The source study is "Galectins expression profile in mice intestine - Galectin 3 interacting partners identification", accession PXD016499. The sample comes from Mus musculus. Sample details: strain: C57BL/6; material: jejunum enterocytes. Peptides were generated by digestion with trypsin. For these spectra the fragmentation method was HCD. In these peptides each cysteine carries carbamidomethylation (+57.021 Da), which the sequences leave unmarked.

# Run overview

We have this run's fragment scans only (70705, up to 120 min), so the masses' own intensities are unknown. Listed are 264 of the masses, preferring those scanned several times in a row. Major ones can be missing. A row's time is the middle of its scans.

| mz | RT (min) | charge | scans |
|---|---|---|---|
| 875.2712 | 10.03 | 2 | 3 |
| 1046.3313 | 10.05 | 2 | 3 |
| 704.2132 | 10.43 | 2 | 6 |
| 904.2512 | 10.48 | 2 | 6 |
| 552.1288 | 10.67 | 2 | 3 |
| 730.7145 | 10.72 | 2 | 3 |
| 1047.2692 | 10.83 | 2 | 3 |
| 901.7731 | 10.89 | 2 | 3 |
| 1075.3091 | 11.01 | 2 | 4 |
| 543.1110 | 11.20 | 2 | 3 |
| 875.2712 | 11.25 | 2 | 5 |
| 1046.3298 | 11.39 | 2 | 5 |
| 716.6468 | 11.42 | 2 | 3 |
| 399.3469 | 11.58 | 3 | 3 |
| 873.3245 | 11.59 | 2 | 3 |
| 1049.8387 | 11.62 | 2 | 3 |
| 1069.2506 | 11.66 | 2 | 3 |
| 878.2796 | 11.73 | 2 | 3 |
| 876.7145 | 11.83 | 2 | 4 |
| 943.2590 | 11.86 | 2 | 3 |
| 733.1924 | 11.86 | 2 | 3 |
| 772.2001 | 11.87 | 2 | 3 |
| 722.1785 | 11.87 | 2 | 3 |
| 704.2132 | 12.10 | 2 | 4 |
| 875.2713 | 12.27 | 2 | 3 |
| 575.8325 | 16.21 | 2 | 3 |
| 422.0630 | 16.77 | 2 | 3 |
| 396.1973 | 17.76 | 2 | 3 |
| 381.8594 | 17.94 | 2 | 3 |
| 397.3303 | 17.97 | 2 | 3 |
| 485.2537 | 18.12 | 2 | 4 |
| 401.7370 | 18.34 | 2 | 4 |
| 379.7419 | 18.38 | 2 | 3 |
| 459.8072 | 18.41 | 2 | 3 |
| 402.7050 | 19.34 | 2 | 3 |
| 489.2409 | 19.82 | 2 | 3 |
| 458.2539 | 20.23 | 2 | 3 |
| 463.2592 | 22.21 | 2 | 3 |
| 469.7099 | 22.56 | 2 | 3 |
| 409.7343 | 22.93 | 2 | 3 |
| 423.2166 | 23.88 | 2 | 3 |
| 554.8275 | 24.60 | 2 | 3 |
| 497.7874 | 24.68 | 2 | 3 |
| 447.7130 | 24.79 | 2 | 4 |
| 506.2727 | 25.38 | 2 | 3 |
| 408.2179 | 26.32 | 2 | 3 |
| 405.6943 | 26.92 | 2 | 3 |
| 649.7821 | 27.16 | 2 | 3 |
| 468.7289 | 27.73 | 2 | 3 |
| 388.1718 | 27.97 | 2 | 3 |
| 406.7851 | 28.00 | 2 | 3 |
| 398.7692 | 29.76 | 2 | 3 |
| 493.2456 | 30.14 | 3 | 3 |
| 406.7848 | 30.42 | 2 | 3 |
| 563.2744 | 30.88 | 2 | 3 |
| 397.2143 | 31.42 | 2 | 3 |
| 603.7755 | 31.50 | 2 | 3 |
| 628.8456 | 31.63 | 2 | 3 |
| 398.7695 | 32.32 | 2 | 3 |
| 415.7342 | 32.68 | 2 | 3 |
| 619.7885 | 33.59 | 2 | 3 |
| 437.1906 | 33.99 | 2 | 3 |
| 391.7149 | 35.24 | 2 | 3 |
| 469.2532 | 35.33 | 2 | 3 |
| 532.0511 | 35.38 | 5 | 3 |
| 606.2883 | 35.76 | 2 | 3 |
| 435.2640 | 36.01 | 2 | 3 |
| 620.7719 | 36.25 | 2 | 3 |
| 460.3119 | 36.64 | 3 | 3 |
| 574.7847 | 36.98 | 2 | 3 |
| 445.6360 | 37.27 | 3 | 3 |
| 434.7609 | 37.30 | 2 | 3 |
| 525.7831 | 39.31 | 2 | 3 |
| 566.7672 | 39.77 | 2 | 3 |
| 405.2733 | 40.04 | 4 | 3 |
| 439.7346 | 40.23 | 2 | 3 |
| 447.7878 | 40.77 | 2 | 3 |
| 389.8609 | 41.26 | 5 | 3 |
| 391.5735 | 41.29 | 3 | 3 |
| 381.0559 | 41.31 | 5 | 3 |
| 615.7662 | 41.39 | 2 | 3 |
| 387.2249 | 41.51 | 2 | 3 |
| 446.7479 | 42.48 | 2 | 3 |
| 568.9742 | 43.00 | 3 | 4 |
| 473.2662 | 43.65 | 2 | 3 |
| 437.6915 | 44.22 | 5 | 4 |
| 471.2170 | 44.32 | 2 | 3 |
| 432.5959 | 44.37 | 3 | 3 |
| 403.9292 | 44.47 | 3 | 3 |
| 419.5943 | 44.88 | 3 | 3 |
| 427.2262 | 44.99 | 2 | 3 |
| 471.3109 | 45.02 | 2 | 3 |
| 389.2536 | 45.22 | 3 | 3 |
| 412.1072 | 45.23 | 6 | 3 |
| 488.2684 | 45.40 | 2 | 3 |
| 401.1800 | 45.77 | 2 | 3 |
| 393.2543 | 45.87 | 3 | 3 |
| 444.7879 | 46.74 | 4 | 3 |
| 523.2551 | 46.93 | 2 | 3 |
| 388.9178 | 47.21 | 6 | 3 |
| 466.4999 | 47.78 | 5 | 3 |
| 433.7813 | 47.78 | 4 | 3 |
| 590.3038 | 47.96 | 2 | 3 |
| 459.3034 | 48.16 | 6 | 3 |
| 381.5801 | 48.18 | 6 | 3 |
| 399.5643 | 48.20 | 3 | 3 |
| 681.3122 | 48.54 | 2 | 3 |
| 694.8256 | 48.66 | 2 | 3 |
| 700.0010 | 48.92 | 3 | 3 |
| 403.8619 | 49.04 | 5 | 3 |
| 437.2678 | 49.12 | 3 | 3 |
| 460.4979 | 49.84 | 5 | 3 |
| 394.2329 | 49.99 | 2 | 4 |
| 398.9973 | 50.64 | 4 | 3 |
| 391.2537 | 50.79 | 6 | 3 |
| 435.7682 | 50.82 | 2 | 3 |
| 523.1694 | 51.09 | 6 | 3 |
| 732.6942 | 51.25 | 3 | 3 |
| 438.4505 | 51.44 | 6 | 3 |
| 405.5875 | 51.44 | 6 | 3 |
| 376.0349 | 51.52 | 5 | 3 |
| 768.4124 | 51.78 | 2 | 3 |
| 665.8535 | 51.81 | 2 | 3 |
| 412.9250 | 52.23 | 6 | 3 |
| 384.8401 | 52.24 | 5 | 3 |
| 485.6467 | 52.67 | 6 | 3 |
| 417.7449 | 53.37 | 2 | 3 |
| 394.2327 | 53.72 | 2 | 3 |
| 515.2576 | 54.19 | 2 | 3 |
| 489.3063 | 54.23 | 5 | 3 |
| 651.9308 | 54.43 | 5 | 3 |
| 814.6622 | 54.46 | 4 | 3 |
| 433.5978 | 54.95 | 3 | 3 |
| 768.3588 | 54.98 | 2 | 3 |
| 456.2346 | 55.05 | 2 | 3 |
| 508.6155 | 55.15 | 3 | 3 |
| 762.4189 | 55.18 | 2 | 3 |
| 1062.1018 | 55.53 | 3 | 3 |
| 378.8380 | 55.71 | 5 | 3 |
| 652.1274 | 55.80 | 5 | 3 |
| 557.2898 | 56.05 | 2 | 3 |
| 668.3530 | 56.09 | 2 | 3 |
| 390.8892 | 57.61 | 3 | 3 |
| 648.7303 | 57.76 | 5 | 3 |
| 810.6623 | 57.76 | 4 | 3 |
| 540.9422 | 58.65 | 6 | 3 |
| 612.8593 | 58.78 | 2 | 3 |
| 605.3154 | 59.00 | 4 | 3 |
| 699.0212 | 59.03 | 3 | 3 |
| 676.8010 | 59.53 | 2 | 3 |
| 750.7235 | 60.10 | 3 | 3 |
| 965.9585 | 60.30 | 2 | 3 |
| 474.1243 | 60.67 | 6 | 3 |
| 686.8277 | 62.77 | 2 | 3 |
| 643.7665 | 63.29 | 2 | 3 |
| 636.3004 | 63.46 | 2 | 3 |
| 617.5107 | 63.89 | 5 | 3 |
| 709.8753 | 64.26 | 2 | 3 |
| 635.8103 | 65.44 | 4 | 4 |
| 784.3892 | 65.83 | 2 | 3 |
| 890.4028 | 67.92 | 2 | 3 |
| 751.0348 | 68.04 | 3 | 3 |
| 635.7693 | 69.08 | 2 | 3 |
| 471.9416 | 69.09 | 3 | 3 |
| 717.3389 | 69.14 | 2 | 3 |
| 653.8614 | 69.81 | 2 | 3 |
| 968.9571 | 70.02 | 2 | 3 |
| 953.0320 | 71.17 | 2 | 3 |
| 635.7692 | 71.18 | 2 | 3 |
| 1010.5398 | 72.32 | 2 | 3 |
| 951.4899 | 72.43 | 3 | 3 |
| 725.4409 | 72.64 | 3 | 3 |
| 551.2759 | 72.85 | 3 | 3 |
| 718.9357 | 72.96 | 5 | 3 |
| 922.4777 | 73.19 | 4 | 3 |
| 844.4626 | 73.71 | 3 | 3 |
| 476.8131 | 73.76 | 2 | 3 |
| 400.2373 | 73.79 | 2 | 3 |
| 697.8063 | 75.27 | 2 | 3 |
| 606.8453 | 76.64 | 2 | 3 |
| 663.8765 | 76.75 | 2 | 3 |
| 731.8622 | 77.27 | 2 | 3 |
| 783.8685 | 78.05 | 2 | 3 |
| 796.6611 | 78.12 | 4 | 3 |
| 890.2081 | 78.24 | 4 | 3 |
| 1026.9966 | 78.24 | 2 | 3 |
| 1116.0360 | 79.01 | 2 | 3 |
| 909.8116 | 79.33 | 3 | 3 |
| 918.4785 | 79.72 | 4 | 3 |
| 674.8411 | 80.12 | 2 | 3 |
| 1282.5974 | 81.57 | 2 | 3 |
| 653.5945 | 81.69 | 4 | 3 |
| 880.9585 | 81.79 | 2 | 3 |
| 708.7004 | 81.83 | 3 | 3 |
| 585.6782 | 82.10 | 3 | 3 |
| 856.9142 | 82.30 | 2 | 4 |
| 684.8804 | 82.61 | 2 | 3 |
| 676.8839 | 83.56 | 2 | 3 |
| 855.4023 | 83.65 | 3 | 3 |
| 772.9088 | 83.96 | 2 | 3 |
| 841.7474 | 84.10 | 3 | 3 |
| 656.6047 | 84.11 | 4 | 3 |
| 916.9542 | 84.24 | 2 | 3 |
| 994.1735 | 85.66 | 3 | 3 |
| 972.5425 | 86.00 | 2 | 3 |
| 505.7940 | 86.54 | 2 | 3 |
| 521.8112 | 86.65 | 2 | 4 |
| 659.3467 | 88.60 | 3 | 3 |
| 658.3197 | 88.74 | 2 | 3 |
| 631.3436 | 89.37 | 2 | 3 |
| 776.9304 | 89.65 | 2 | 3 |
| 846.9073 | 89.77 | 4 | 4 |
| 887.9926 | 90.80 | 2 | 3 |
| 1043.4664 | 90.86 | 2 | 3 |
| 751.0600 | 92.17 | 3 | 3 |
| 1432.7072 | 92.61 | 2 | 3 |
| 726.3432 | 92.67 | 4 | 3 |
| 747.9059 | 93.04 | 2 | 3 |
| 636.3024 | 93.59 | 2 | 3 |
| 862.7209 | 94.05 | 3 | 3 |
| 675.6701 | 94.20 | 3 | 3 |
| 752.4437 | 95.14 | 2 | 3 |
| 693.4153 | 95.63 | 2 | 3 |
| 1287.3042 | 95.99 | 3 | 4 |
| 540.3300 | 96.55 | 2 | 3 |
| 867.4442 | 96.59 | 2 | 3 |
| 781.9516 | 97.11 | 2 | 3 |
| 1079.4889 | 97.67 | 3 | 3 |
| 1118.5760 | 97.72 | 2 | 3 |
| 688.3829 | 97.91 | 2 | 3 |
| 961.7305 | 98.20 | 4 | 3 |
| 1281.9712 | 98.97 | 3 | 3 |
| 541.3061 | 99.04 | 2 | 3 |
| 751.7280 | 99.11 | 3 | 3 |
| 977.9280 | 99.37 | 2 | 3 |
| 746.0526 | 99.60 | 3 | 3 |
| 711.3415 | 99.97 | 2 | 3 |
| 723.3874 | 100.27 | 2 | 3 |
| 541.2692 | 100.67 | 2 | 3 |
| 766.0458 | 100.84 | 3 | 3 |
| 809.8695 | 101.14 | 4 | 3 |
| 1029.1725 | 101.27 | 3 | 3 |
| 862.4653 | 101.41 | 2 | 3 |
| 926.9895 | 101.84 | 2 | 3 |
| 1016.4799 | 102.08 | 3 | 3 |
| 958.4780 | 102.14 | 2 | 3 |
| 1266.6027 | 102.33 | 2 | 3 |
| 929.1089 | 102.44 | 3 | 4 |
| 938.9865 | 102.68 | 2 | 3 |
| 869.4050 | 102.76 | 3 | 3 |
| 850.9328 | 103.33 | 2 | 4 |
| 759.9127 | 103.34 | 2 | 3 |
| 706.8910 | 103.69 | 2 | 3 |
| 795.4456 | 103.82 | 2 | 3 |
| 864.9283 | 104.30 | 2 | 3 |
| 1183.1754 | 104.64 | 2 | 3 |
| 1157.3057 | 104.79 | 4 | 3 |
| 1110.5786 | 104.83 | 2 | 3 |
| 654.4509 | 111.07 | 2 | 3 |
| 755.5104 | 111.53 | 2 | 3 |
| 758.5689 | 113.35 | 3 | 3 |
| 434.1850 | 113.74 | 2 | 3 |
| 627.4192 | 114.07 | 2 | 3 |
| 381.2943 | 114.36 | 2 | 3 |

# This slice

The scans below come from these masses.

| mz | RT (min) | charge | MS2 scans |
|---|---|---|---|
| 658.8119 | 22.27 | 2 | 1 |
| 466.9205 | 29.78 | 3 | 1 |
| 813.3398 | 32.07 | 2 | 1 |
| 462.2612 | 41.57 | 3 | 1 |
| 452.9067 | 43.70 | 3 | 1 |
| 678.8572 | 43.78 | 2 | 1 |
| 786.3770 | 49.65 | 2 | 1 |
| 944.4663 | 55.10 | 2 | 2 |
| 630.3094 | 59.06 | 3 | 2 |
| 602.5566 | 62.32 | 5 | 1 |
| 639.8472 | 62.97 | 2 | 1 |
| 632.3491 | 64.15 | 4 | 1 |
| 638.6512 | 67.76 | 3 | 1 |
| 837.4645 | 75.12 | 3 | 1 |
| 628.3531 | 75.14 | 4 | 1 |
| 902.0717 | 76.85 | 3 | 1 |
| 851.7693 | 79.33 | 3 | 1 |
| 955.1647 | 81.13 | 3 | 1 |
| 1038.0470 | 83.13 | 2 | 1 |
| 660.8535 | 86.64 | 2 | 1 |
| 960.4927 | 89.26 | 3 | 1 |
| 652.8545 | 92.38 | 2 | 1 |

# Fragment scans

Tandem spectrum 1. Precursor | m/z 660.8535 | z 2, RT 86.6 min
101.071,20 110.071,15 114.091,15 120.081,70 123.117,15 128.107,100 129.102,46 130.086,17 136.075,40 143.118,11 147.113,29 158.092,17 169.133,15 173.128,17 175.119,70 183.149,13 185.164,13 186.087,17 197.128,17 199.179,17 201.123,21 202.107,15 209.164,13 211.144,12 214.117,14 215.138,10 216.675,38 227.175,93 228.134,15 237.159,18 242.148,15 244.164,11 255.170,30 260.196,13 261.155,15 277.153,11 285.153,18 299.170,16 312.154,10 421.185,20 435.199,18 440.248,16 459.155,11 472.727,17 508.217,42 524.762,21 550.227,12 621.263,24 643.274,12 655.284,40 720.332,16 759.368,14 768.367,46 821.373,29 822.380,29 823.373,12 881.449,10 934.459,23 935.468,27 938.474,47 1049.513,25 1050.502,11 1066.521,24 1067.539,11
Possible peptides:
  [+42.0106]-LVQGILFSCGGK (80%)
Ion assignments: 101.071 imm. Q | 120.081 imm. F | 128.107 a1 | 129.102 y1-H2O | 130.086 y1-NH3 | 147.113 y1 | 158.092 int QG-CO | 186.087 int QG | 227.175 a2 | 228.134 int VQ | 237.159 b2-H2O | 255.170 b2 | 261.155 y3 | 285.153 int VQG | 299.170 int QGI | 421.185 y4 | 440.248 b4 | 508.217 y5 | 524.762 y10-H2O^2 | 655.284 y6 | 768.367 y7 | 881.449 y8 | 938.474 y9 | 1049.513 y10-NH3 | 1066.521 y10

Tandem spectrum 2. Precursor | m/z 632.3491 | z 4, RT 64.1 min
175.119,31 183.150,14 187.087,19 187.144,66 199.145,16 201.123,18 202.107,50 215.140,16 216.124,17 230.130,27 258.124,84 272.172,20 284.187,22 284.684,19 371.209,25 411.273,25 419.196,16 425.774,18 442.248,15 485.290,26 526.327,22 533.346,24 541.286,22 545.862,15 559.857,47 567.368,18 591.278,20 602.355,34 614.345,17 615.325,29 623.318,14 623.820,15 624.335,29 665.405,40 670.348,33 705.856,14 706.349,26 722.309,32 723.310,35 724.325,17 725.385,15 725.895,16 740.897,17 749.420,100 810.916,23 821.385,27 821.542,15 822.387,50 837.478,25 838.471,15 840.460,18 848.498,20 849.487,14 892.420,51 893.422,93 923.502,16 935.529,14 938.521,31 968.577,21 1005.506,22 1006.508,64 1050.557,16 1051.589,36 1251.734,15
Possible peptides:
  RILNKPVPSLPNM[+15.9949]DSVFAEAIAK (90%)
Ion assignments: 201.123 y2-NH3 | 411.273 b7^2 | 559.857 b10^2 | 602.355 y6 | 665.405 b12^2 | 749.420 y7 | 821.542 b7 | 848.498 y8 | 935.529 y9 | 1050.557 y10
Likely interfering peptide: AWIAVMSEAER/2 at m/z 631.81, with 175.119 y1 | 258.124 b2 | 371.209 b3 | 442.248 b4 | 591.278 y5 | 821.385 y7 | 892.420 y8 | 1005.506 y9

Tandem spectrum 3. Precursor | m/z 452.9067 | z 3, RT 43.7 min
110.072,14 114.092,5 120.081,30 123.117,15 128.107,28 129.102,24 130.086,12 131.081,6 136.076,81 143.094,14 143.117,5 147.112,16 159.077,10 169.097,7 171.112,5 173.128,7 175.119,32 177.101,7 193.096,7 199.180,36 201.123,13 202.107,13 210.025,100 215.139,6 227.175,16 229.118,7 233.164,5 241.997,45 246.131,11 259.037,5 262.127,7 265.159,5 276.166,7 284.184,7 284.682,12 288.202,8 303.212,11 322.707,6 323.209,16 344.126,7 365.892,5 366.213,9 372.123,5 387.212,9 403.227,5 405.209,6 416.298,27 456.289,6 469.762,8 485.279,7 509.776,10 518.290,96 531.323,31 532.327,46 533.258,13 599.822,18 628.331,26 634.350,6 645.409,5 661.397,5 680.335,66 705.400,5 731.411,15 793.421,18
Possible peptides:
  TGYPYRYPALR (99%)
Ion assignments: 131.081 a2 | 136.076 imm. Y | 159.077 b2 | 175.119 y1 | 288.202 y2 | 456.289 y4 | 469.762 y7^2 | 509.776 y8-NH3^2 | 518.290 y8^2 | 599.822 y9^2 | 628.331 y10^2

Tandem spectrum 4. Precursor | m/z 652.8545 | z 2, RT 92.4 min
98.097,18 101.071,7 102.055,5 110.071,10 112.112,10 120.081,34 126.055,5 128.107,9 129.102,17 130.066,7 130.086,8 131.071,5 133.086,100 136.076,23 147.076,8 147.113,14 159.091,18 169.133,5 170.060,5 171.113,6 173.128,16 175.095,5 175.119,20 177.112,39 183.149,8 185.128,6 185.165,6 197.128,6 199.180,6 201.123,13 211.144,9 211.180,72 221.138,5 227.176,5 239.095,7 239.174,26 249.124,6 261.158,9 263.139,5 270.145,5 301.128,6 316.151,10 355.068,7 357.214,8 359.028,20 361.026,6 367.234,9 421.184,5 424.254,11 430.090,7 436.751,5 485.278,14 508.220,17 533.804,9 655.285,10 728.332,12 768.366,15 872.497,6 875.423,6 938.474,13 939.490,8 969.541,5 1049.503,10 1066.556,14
Possible peptides:
  [+26.0157]-LVQGILFSCGGK (85%)
Ion assignments: 101.071 imm. Q | 112.112 a1 | 120.081 imm. F | 129.102 y1-H2O | 130.086 y1-NH3 | 147.113 y1 | 211.180 a2 | 239.174 b2 | 261.158 y3 | 367.234 b3 | 421.184 y4 | 424.254 b4 | 508.220 y5 | 655.285 y6 | 768.366 y7 | 938.474 y9 | 1049.503 y10-NH3 | 1066.556 y10

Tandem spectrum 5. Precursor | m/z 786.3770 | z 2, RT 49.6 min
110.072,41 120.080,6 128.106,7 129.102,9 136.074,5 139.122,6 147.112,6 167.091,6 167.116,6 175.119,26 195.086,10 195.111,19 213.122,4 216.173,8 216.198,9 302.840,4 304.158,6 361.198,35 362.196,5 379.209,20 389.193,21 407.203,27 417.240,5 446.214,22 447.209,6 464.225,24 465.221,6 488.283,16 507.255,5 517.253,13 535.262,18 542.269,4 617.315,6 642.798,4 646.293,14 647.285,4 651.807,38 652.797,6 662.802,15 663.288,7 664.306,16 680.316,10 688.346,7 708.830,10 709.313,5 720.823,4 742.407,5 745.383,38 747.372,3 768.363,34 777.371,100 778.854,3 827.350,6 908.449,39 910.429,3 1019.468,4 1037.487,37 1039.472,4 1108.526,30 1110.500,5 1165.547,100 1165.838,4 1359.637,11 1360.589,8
Possible peptides:
  [+42.0106]-IGGHGAEYGAEALER (90%)
Ion assignments: 110.072 imm. H | 128.106 a1 | 136.074 imm. Y | 167.091 int GH-CO | 175.119 y1 | 195.086 int GH | 195.111 b2-H2O | 213.122 b2 | 304.158 y2 | 379.209 a4 | 389.193 b4-H2O | 407.203 b4 | 417.240 y3 | 446.214 b5-H2O | 464.225 b5 | 488.283 y4 | 517.253 b6-H2O | 535.262 b6 | 642.798 y12-H2O^2 | 646.293 b7-H2O | 651.807 y12^2 | 664.306 b7 | 680.316 y13^2 | 708.830 y14^2 | 745.383 y7 | 777.371 p-H2O^2 | 908.449 y8 | 1019.468 y9-H2O | 1037.487 y9 | 1108.526 y10 | 1165.547 y11 | 1359.637 y13

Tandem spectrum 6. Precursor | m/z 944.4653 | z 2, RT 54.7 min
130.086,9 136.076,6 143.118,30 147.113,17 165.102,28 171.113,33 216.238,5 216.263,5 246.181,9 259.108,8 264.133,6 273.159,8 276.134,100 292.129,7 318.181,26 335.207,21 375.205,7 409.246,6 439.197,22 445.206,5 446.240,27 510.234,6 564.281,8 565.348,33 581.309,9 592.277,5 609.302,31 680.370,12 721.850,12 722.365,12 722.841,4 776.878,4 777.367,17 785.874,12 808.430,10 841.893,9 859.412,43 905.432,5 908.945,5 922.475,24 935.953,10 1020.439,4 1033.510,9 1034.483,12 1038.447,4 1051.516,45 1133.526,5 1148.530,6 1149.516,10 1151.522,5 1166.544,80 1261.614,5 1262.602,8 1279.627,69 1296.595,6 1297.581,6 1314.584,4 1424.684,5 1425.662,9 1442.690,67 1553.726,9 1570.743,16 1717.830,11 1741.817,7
Possible peptides:
  AVFQYIDENQDRYVK (99%)
Ion assignments: 130.086 y1-NH3 | 136.076 imm. Y | 143.118 a2 | 147.113 y1 | 171.113 b2 | 246.181 y2 | 264.133 int QY-CO | 276.134 int FQ | 292.129 int QY | 318.181 b3 | 375.205 int VFQ | 409.246 y3 | 439.197 int FQY | 446.240 b4 | 565.348 y4 | 581.309 a5 | 592.277 b5-NH3 | 609.302 b5 | 680.370 y5 | 721.850 y11^2 | 776.878 y12-H2O^2 | 777.367 y12-NH3^2 | 785.874 y12^2 | 808.430 y6 | 859.412 y13^2 | 908.945 y14^2 | 922.475 y7 | 935.953 p-NH3^2 | 1033.510 y8-H2O | 1034.483 y8-NH3 | 1051.516 y8 | 1148.530 y9-H2O | 1149.516 y9-NH3 | 1166.544 y9 | 1261.614 y10-H2O | 1262.602 y10-NH3 | 1279.627 y10 | 1424.684 y11-H2O | 1425.662 y11-NH3 | 1442.690 y11 | 1553.726 y12-NH3 | 1570.743 y12 | 1717.830 y13 | 1741.817 b14

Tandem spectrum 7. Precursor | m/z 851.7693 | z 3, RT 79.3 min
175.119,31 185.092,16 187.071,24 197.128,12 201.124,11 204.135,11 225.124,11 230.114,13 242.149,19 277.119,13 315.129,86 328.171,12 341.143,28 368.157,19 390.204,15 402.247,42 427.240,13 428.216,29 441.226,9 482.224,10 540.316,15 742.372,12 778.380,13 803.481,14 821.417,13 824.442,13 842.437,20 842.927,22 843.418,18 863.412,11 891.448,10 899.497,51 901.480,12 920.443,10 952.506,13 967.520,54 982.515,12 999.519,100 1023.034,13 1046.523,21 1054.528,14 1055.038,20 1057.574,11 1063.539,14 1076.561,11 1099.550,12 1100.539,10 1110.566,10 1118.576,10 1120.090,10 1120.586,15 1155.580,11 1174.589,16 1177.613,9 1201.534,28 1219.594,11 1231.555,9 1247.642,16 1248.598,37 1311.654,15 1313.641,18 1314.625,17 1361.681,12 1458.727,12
Possible peptides:
  DAQLQPMVVLFHQM[+15.9949]PPTSTIQR (99%)
Ion assignments: 175.119 y1 | 187.071 b2 | 315.129 b3 | 328.171 int PMV | 427.240 int PMVV | 428.216 b4 | 899.497 y8 | 967.520 y17-CH4SO^2 | 982.515 b9 | 999.519 y17^2 | 1046.523 y9 | 1054.528 y18-H2O^2 | 1055.038 y18-NH3^2 | 1063.539 y18^2 | 1120.090 y19^2 | 1120.586 y19^2 isotope | 1174.589 y10 | 1247.642 y11-CH4SO | 1311.654 y11 | 1361.681 b12-H2O | 1458.727 y12

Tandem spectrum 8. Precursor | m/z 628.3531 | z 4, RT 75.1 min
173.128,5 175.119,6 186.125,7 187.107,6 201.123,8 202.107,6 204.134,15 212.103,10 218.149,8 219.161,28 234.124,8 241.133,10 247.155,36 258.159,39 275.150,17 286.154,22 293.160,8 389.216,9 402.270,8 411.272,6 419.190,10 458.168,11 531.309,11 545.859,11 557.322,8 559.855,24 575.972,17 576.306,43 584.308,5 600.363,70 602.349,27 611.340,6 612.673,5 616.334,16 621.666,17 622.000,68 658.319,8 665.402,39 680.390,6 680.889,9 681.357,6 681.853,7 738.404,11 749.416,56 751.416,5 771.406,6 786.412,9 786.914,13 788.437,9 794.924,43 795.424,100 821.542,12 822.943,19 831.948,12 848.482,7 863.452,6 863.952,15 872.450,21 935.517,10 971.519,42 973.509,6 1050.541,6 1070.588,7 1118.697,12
Relative to scan 2, this peptide measures about 15.98 Da lighter. Recurring here: that scan's b7^2, b10^2, b12^2, y6, y7, y8, y9 and y10.
Possible peptides:
  RILNKPVPSLPNMDSVFAEAIAK (99%)
Ion assignments: 201.123 y2-NH3 | 218.149 y2 | 293.160 y6-NH3^2 | 402.270 y4 | 411.272 b7^2 | 419.190 int FAEA | 458.168 int PNMD | 531.309 y5 | 559.855 b10^2 | 602.349 y6 | 665.402 b12^2 | 749.416 y7 | 788.437 b14^2 | 821.542 b7 | 822.943 b15-H2O^2 | 831.948 b15^2 | 848.482 y8 | 935.517 y9 | 1050.541 y10 | 1118.697 b10
Likely interfering peptide: WVVTLYNSKF/2 at m/z 628.84, with 286.154 b2 | 658.319 y5 | 771.406 y6 | 872.450 y7 | 971.519 y8 | 1070.588 y9

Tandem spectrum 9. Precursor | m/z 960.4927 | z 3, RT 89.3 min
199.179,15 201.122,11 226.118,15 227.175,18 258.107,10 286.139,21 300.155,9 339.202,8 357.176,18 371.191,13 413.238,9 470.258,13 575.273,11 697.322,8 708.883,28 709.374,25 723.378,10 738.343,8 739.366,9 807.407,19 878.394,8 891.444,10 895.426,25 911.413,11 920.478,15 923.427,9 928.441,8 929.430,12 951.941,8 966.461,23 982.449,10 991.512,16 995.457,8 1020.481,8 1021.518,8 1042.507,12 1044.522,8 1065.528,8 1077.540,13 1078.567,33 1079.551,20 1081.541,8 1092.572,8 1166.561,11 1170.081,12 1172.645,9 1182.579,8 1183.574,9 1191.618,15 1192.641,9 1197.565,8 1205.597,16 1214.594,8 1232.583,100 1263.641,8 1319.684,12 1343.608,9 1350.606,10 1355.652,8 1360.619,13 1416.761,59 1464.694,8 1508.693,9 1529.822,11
Possible peptides:
  VADALANAAGH[+15.9949]LDDLPGALSALSDLHAHK (35%)
Ion assignments: 226.118 int PGA | 258.107 int ADA | 286.139 b3 | 300.155 int DAL | 339.202 int LPGA | 357.176 b4 | 371.191 int ADAL | 470.258 b5 | 708.883 y14^2 | 807.407 y7 | 920.478 y8 | 991.512 y9 | 1077.540 y21^2 | 1078.567 y10 | 1170.081 y23^2 | 1191.618 y11 | 1205.597 y24^2 | 1319.684 y13 | 1350.606 b14 | 1416.761 y14 | 1529.822 y15

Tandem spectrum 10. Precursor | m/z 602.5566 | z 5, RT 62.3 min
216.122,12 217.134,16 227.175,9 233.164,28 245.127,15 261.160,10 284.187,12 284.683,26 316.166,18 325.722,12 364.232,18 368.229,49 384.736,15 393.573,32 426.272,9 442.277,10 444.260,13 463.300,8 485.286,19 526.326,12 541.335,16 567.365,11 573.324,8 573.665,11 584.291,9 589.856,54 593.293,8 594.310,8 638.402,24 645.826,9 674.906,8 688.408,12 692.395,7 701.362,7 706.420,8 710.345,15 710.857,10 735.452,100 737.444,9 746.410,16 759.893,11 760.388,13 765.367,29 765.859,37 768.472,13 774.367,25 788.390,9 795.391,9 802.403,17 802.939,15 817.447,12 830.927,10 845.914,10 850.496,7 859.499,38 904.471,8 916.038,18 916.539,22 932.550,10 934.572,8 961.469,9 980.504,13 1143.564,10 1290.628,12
Possible peptides:
  LIHVKDTKAGVHTFLGIPFAKPPVGPLR (90%)
Ion assignments: 217.134 int PF-CO | 227.175 b2 | 233.164 int FL-CO | 245.127 int PF | 261.160 int FL | 316.166 int PFA | 364.232 b3 | 368.229 y7^2 | 393.573 y11^3 | 442.277 y4 | 444.260 int PFAK | 463.300 b4 | 541.335 y5 | 573.324 b16^3 | 589.856 y11^2 | 638.402 y6 | 674.906 y13^2 | 688.408 b6-H2O | 692.395 b19^3 | 706.420 b6 | 735.452 y7 | 850.496 b16-H2O^2 | 859.499 b16^2 | 916.038 b17^2 | 916.539 b17^2 isotope | 934.572 y9

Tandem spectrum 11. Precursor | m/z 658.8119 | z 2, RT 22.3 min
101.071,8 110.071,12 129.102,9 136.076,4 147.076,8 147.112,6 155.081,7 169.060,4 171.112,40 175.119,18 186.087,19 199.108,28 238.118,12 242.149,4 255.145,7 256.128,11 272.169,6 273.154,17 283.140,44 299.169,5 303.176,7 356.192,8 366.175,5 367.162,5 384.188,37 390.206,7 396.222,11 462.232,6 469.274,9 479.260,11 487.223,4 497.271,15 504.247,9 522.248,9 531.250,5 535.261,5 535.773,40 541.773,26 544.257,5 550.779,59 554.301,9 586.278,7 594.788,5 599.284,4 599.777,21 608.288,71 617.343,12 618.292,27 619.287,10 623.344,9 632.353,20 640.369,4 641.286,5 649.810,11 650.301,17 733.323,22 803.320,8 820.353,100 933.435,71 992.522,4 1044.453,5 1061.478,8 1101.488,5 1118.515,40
Possible peptides:
  TPGQLSDNNSRQ (99%)
Ion assignments: 101.071 imm. Q | 147.076 y1 | 155.081 int PG | 171.112 a2 | 186.087 int GQ | 199.108 b2 | 238.118 b3-H2O | 242.149 int QL | 256.128 b3 | 283.140 int PGQ | 299.169 int GQL | 303.176 y2 | 356.192 a4 | 366.175 b4-H2O | 367.162 y6^2 | 384.188 b4 | 390.206 y3 | 396.222 int PGQL | 469.274 a5 | 479.260 b5-H2O | 487.223 y4-NH3 | 497.271 b5 | 504.247 y4 | 522.248 y9-H2O^2 | 531.250 y9^2 | 599.284 y11-H2O^2 | 599.777 y11-NH3^2 | 608.288 y11^2 | 618.292 y5 | 649.810 p-H2O^2 | 650.301 p-NH3^2 | 733.323 y6 | 803.320 y7-NH3 | 820.353 y7 | 933.435 y8 | 1101.488 y10-NH3 | 1118.515 y10

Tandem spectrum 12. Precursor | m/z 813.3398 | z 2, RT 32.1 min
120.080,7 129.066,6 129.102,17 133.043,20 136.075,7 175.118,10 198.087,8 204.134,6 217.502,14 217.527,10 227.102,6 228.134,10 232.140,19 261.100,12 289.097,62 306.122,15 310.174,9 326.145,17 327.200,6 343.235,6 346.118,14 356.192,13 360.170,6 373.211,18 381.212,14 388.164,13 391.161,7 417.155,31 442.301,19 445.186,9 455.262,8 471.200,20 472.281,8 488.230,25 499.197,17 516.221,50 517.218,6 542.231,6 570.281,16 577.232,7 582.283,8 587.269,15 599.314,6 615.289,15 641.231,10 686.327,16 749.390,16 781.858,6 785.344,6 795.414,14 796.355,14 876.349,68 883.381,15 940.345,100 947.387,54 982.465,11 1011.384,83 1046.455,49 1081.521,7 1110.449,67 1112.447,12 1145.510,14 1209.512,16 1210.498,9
Possible peptides:
  AGCQVVAPSDM[+15.9949]M[+15.9949]DGR (99%)
Ion assignments: 129.066 b2 | 133.043 imm. C(cam) | 175.118 y1 | 228.134 int QV | 232.140 y2 | 261.100 a3 | 289.097 b3 | 327.200 int QVV | 346.118 int GCQ | 388.164 int CQV | 417.155 b4 | 445.186 int GCQV | 488.230 a5 | 499.197 b5-NH3 | 516.221 b5 | 615.289 b6 | 641.231 y5 | 686.327 b7 | 876.349 y8-CH4SO | 940.345 y8 | 947.387 y9-CH4SO | 1011.384 y9 | 1046.455 y10-CH4SO | 1110.449 y10 | 1209.512 y11

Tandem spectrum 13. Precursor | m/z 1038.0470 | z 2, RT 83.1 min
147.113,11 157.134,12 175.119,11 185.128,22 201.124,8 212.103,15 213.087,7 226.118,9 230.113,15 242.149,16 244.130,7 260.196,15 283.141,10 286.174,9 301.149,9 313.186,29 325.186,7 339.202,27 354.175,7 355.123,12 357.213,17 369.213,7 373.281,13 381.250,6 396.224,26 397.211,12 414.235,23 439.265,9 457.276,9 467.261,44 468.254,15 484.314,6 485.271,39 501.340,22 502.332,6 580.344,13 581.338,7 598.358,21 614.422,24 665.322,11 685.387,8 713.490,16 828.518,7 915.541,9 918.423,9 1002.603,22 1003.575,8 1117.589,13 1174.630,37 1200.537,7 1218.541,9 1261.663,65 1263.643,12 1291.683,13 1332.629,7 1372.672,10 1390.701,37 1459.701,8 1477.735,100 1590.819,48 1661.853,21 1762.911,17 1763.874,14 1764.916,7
Possible peptides:
  ALQTALSESGDSSDVLQILK (99%)
Ion assignments: 147.113 y1 | 157.134 a2 | 185.128 b2 | 201.124 int LS | 212.103 int QT-H2O | 230.113 int QT | 242.149 int LQ | 260.196 y2 | 283.141 int QTA-H2O | 286.174 int TAL | 301.149 int QTA | 313.186 b3 | 373.281 y3 | 396.224 b4-H2O | 397.211 b4-NH3 | 414.235 b4 | 457.276 a5 | 467.261 b5-H2O | 484.314 y4-NH3 | 485.271 b5 | 501.340 y4 | 580.344 b6-H2O | 598.358 b6 | 614.422 y5 | 685.387 b7 | 713.490 y6 | 828.518 y7 | 915.541 y8 | 1174.630 y11 | 1261.663 y12 | 1390.701 y13 | 1477.735 y14 | 1590.819 y15 | 1661.853 y16 | 1762.911 y17

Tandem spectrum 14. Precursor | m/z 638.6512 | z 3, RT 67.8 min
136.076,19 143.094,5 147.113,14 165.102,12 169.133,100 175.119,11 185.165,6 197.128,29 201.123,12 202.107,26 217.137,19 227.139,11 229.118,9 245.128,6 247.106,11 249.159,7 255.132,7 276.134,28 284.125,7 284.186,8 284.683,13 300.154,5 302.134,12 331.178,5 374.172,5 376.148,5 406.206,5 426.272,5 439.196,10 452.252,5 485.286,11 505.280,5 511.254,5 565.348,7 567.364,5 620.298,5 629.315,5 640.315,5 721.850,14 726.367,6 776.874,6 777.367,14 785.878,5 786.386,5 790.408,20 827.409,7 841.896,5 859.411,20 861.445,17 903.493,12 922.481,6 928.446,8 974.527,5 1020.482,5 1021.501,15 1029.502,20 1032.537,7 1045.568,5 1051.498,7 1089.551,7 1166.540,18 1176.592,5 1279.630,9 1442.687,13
Against scan 6, this peptide measures about 26.02 Da heavier. Recurring here: scan 6's y4, y7, y9, y10, y11, y11^2, y12^2 and y13^2. Shifted by that mass: that scan's b2 to 197.128.
Possible peptides:
  [+26.0157]-AVFQYIDENQDRYVK (80%)
Ion assignments: 136.076 imm. Y | 147.113 y1 | 169.133 a2 | 197.128 b2 | 201.123 int ID-CO | 229.118 int ID | 276.134 int FQ | 439.196 int FQY | 565.348 y4 | 640.315 y10^2 | 721.850 y11^2 | 776.874 y12-H2O^2 | 777.367 y12-NH3^2 | 785.878 y12^2 | 786.386 y12^2 isotope | 859.411 y13^2 | 922.481 y7 | 1166.540 y9 | 1279.630 y10 | 1442.687 y11

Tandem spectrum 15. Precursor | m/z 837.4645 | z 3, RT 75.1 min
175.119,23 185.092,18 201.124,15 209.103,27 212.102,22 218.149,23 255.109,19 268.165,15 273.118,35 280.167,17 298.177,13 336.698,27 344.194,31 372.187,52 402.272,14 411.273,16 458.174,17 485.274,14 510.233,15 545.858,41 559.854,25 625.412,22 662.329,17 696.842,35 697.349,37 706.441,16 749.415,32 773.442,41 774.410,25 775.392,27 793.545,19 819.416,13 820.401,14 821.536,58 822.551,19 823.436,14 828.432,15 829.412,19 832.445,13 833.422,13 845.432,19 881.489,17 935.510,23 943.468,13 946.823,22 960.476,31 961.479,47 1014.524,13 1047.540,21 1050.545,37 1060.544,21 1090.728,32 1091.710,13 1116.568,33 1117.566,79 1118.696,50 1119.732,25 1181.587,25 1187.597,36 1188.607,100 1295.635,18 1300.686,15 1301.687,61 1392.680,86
The same neutral mass as scan 8, in a different charge state and at about the same time. Recurring here: scan 8's b7^2, b10, b10^2, y2, y4, y7, y9 and y10.
Possible peptides:
  RILNKPVPSLPNMDSVFAEAIAK (90%)
Ion assignments: 201.124 y2-NH3 | 218.149 y2 | 280.167 int PSL-H2O | 298.177 int PSL | 402.272 y4 | 411.273 b7^2 | 559.854 b10^2 | 625.412 b5 | 696.842 y13^2 | 697.349 y13^2 isotope | 749.415 y7 | 793.545 a7 | 821.536 b7 | 823.436 b15-NH3^2 | 845.432 y16^2 | 881.489 b16^2 | 935.510 y9 | 1050.545 y10 | 1118.696 b10 | 1181.587 y11 | 1295.635 y12 | 1392.680 y13
Likely interfering peptide: GTNVIAGVWLEEAGQK/2 at m/z 836.44, with 273.118 b3 | 372.187 b4 | 485.274 b5 | 960.476 y8 | 1116.568 y10 | 1187.597 y11 | 1300.686 y12

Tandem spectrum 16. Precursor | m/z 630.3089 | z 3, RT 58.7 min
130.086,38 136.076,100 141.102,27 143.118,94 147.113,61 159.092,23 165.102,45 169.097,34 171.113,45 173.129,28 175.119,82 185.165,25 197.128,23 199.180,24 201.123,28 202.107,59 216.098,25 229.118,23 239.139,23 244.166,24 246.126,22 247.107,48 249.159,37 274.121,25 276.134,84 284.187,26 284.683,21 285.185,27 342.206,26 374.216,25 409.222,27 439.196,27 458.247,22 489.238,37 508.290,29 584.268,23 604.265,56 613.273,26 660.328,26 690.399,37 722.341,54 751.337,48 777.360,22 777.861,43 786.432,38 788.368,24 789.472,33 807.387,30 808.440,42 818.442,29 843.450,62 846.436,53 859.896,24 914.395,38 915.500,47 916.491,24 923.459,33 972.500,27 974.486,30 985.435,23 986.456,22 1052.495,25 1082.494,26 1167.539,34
Relative to scan 6, this peptide measures about 0.99 Da heavier. Shared peaks include that scan's b2, y1 and y6. Moved by the same mass, divided by the ion's charge: scan 6's y7 to 923.459, y8 to 1052.495, y9 to 1167.539, y11^2 to 722.341, y13^2 to 859.896.
Possible peptides:
  AVFQYIDEN[+0.9840]QDRYVK (95%)
Ion assignments: 130.086 y1-NH3 | 136.076 imm. Y | 143.118 a2 | 147.113 y1 | 171.113 b2 | 439.196 int FQY | 584.268 y9^2 | 722.341 y11^2 | 777.360 y12-H2O^2 | 777.861 y12-NH3^2 | 808.440 y6 | 859.896 y13^2 | 923.459 y7 | 1052.495 y8 | 1167.539 y9

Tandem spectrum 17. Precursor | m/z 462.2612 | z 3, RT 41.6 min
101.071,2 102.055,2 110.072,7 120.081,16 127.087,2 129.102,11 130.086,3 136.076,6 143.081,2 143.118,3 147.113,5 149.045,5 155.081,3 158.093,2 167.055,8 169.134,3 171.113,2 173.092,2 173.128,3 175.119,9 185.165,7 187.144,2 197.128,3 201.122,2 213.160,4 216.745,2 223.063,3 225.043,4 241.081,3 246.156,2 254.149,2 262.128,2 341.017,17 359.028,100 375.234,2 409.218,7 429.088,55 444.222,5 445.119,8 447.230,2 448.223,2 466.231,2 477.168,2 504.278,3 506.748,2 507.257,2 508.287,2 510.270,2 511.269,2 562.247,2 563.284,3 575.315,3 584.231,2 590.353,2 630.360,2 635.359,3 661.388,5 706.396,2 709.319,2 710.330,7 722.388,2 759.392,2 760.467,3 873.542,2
Possible peptides:
  EEGPVLVADTVKK (90%)
Ion assignments: 102.055 a1 | 129.102 y1-H2O | 130.086 y1-NH3 | 147.113 y1 | 241.081 b2-H2O | 590.353 y5 | 661.388 y6 | 760.467 y7 | 873.542 y8

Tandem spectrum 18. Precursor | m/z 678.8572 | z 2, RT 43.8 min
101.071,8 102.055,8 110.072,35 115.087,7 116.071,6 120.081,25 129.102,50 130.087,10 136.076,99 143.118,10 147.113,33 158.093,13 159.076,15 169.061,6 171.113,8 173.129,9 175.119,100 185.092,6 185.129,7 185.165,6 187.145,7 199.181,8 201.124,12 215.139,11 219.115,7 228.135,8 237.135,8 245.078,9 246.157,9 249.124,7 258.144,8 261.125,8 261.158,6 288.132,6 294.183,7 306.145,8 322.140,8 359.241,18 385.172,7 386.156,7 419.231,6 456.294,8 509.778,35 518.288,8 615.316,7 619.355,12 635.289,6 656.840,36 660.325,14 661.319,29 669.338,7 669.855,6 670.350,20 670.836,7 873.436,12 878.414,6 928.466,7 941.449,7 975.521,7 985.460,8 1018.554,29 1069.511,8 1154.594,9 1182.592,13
Same neutral mass as scan 3, at another charge and at about the same time. Shared peaks include that scan's b2, y1, y4 and y8^2.
Possible peptides:
  TGYPYRYPALR (99%)
Ion assignments: 136.076 imm. Y | 158.093 y1-NH3 | 159.076 b2 | 175.119 y1 | 185.129 int AL | 261.125 int YP | 322.140 b3 | 359.241 y3 | 456.294 y4 | 509.778 y8-NH3^2 | 518.288 y8^2 | 619.355 y5 | 669.855 p-H2O^2 | 670.350 p-NH3^2 | 1018.554 y8-NH3 | 1069.511 b9 | 1154.594 a10 | 1182.592 b10

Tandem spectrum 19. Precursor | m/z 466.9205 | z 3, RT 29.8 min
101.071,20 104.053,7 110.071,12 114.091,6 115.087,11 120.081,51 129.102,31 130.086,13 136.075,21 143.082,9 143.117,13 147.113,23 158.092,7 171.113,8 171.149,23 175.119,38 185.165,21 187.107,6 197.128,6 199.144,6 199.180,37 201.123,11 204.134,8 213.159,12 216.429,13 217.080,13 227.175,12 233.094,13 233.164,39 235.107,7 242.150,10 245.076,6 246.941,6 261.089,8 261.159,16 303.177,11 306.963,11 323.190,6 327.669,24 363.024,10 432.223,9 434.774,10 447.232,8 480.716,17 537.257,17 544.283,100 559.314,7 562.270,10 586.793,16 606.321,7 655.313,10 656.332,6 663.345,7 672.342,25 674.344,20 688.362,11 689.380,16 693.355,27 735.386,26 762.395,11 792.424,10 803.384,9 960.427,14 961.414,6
Possible peptides:
  IIVLSSSHSYHR (99%)
Ion assignments: 110.071 imm. H | 136.075 imm. Y | 158.092 y1-NH3 | 175.119 y1 | 199.180 a2 | 227.175 b2 | 480.716 y8^2 | 537.257 y9^2 | 562.270 y4 | 586.793 y10^2 | 960.427 y8

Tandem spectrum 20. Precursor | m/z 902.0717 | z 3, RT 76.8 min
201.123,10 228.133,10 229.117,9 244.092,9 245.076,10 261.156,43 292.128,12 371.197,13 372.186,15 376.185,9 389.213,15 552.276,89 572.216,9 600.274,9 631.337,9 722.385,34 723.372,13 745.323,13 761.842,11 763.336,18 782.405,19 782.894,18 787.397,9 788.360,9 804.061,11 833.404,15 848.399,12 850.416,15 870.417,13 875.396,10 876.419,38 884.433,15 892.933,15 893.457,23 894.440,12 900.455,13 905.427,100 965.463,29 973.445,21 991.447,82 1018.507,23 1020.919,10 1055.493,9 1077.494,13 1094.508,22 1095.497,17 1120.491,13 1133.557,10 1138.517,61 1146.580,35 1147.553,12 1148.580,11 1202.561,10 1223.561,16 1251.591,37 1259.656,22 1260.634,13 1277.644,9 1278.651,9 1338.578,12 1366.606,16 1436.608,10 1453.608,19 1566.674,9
Possible peptides:
  EAQRDYLDFLDDEEDQGIYQNK (99%)
Ion assignments: 201.123 int LD-CO | 229.117 int LD | 244.092 int DQ | 245.076 int DE | 261.156 y2 | 292.128 b5-NH3^2 | 372.186 y3-NH3 | 376.185 int LDF | 389.213 y3 | 552.276 y4 | 600.274 b5 | 722.385 y6 | 745.323 b6-H2O | 763.336 b6 | 833.404 y7-NH3 | 876.419 b7 | 965.463 y8 | 973.445 b8-H2O | 991.447 b8 | 1077.494 y9-NH3 | 1094.508 y9 | 1120.491 b9-H2O | 1138.517 b9 | 1223.561 y10 | 1251.591 b10 | 1338.578 y11 | 1366.606 b11 | 1453.608 y12 | 1566.674 y13

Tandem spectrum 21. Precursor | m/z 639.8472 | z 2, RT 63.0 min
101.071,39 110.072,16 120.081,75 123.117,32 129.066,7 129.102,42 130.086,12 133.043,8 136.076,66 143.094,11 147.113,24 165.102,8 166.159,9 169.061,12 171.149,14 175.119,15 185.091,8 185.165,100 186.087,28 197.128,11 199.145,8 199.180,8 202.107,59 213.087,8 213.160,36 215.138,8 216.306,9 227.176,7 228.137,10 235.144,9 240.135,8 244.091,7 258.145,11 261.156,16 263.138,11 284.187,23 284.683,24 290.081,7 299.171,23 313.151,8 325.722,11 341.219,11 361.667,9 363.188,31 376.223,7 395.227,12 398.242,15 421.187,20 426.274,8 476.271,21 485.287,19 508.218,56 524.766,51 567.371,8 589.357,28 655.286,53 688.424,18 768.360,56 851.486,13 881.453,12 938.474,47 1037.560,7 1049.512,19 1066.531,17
Compared with scan 4, this peptide measures about 26.01 Da lighter. Shared peaks include that scan's y1, y3, y4, y5, y6 and y9. Moved by the same mass: scan 4's b2 to 213.160, b3 to 341.219, b4 to 398.242.
Possible peptides:
  LVQGILFSCGGK (99%)
Ion assignments: 101.071 imm. Q | 120.081 imm. F | 129.102 y1-H2O | 130.086 y1-NH3 | 133.043 imm. C(cam) | 147.113 y1 | 185.165 a2 | 199.180 int IL-CO | 213.160 b2 | 227.176 int IL | 261.156 y3 | 299.171 int QGI | 341.219 b3 | 398.242 b4 | 421.187 y4 | 508.218 y5 | 524.766 y10-H2O^2 | 655.286 y6 | 881.453 y8 | 938.474 y9 | 1049.512 y10-NH3 | 1066.531 y10
Likely interfering peptide: GQKCEFQDAYVLLSEK/3 at m/z 638.98, with 186.087 b2 | 363.188 y3 | 476.271 y4 | 589.357 y5 | 688.424 y6 | 851.486 y7

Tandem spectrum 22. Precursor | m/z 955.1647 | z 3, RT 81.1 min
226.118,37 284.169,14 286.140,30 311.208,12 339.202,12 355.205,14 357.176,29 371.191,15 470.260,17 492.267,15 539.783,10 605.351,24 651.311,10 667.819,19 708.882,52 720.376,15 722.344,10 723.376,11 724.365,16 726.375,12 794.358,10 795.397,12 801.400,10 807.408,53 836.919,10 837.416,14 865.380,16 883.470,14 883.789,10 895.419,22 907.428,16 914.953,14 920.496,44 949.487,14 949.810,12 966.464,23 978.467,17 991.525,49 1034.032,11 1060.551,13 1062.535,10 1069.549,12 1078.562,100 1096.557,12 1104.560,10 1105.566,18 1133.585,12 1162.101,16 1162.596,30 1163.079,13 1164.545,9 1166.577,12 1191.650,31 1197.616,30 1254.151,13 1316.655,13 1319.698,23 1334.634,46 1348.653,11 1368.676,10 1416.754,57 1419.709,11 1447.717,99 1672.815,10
Possible peptides:
  VADALANAAGHLDDLPGALSALSDLHAHK (99%)
Ion assignments: 226.118 int PGA | 284.169 y2 | 286.140 b3 | 339.202 int LPGA | 355.205 y3 | 357.176 b4 | 371.191 int ADAL | 470.260 b5 | 492.267 y4 | 539.783 y10^2 | 605.351 y5 | 667.819 b14^2 | 708.882 y14^2 | 720.376 y6 | 724.365 b15^2 | 726.375 b8 | 801.400 b17^2 | 807.408 y7 | 836.919 b18^2 | 837.416 b10-NH3 | 920.496 y8 | 949.487 p-NH3^3 | 991.525 y9 | 1034.032 y20^2 | 1060.551 y10-H2O | 1069.549 y21^2 | 1078.562 y10 | 1096.557 y22-NH3^2 | 1162.101 y23^2 | 1162.596 y23^2 isotope | 1191.650 y11 | 1197.616 y24^2 | 1254.151 y25^2 | 1319.698 y13 | 1334.634 b14 | 1416.754 y14 | 1447.717 b15 | 1672.815 b18

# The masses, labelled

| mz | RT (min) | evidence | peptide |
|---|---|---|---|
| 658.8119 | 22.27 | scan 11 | TPGQLSDNNSRQ |
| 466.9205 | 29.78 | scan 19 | IIVLSSSHSYHR |
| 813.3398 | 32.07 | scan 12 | AGCQVVAPSDM[+15.9949]M[+15.9949]DGR |
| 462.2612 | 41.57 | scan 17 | EEGPVLVADTVKK |
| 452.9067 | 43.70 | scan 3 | TGYPYRYPALR |
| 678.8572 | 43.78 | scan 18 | TGYPYRYPALR |
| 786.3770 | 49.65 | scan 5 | [+42.0106]-IGGHGAEYGAEALER |
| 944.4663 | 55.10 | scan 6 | AVFQYIDENQDRYVK |
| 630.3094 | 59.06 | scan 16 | AVFQYIDEN[+0.9840]QDRYVK |
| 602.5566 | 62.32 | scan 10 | LIHVKDTKAGVHTFLGIPFAKPPVGPLR |
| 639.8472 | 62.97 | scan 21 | LVQGILFSCGGK |
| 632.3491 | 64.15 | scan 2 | RILNKPVPSLPNM[+15.9949]DSVFAEAIAK |
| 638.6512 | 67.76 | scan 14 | [+26.0157]-AVFQYIDENQDRYVK (uncertain) |
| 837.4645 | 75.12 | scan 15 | RILNKPVPSLPNMDSVFAEAIAK |
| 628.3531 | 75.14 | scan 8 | RILNKPVPSLPNMDSVFAEAIAK |
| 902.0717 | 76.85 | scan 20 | EAQRDYLDFLDDEEDQGIYQNK |
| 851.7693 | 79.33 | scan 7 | DAQLQPMVVLFHQM[+15.9949]PPTSTIQR |
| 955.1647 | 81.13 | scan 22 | VADALANAAGHLDDLPGALSALSDLHAHK |
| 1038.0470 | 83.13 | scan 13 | ALQTALSESGDSSDVLQILK |
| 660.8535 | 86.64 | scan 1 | [+42.0106]-LVQGILFSCGGK (uncertain) |
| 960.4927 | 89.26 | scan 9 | VADALANAAGH[+15.9949]LDDLPGALSALSDLHAHK (only a guess) |
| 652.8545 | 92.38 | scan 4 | [+26.0157]-LVQGILFSCGGK |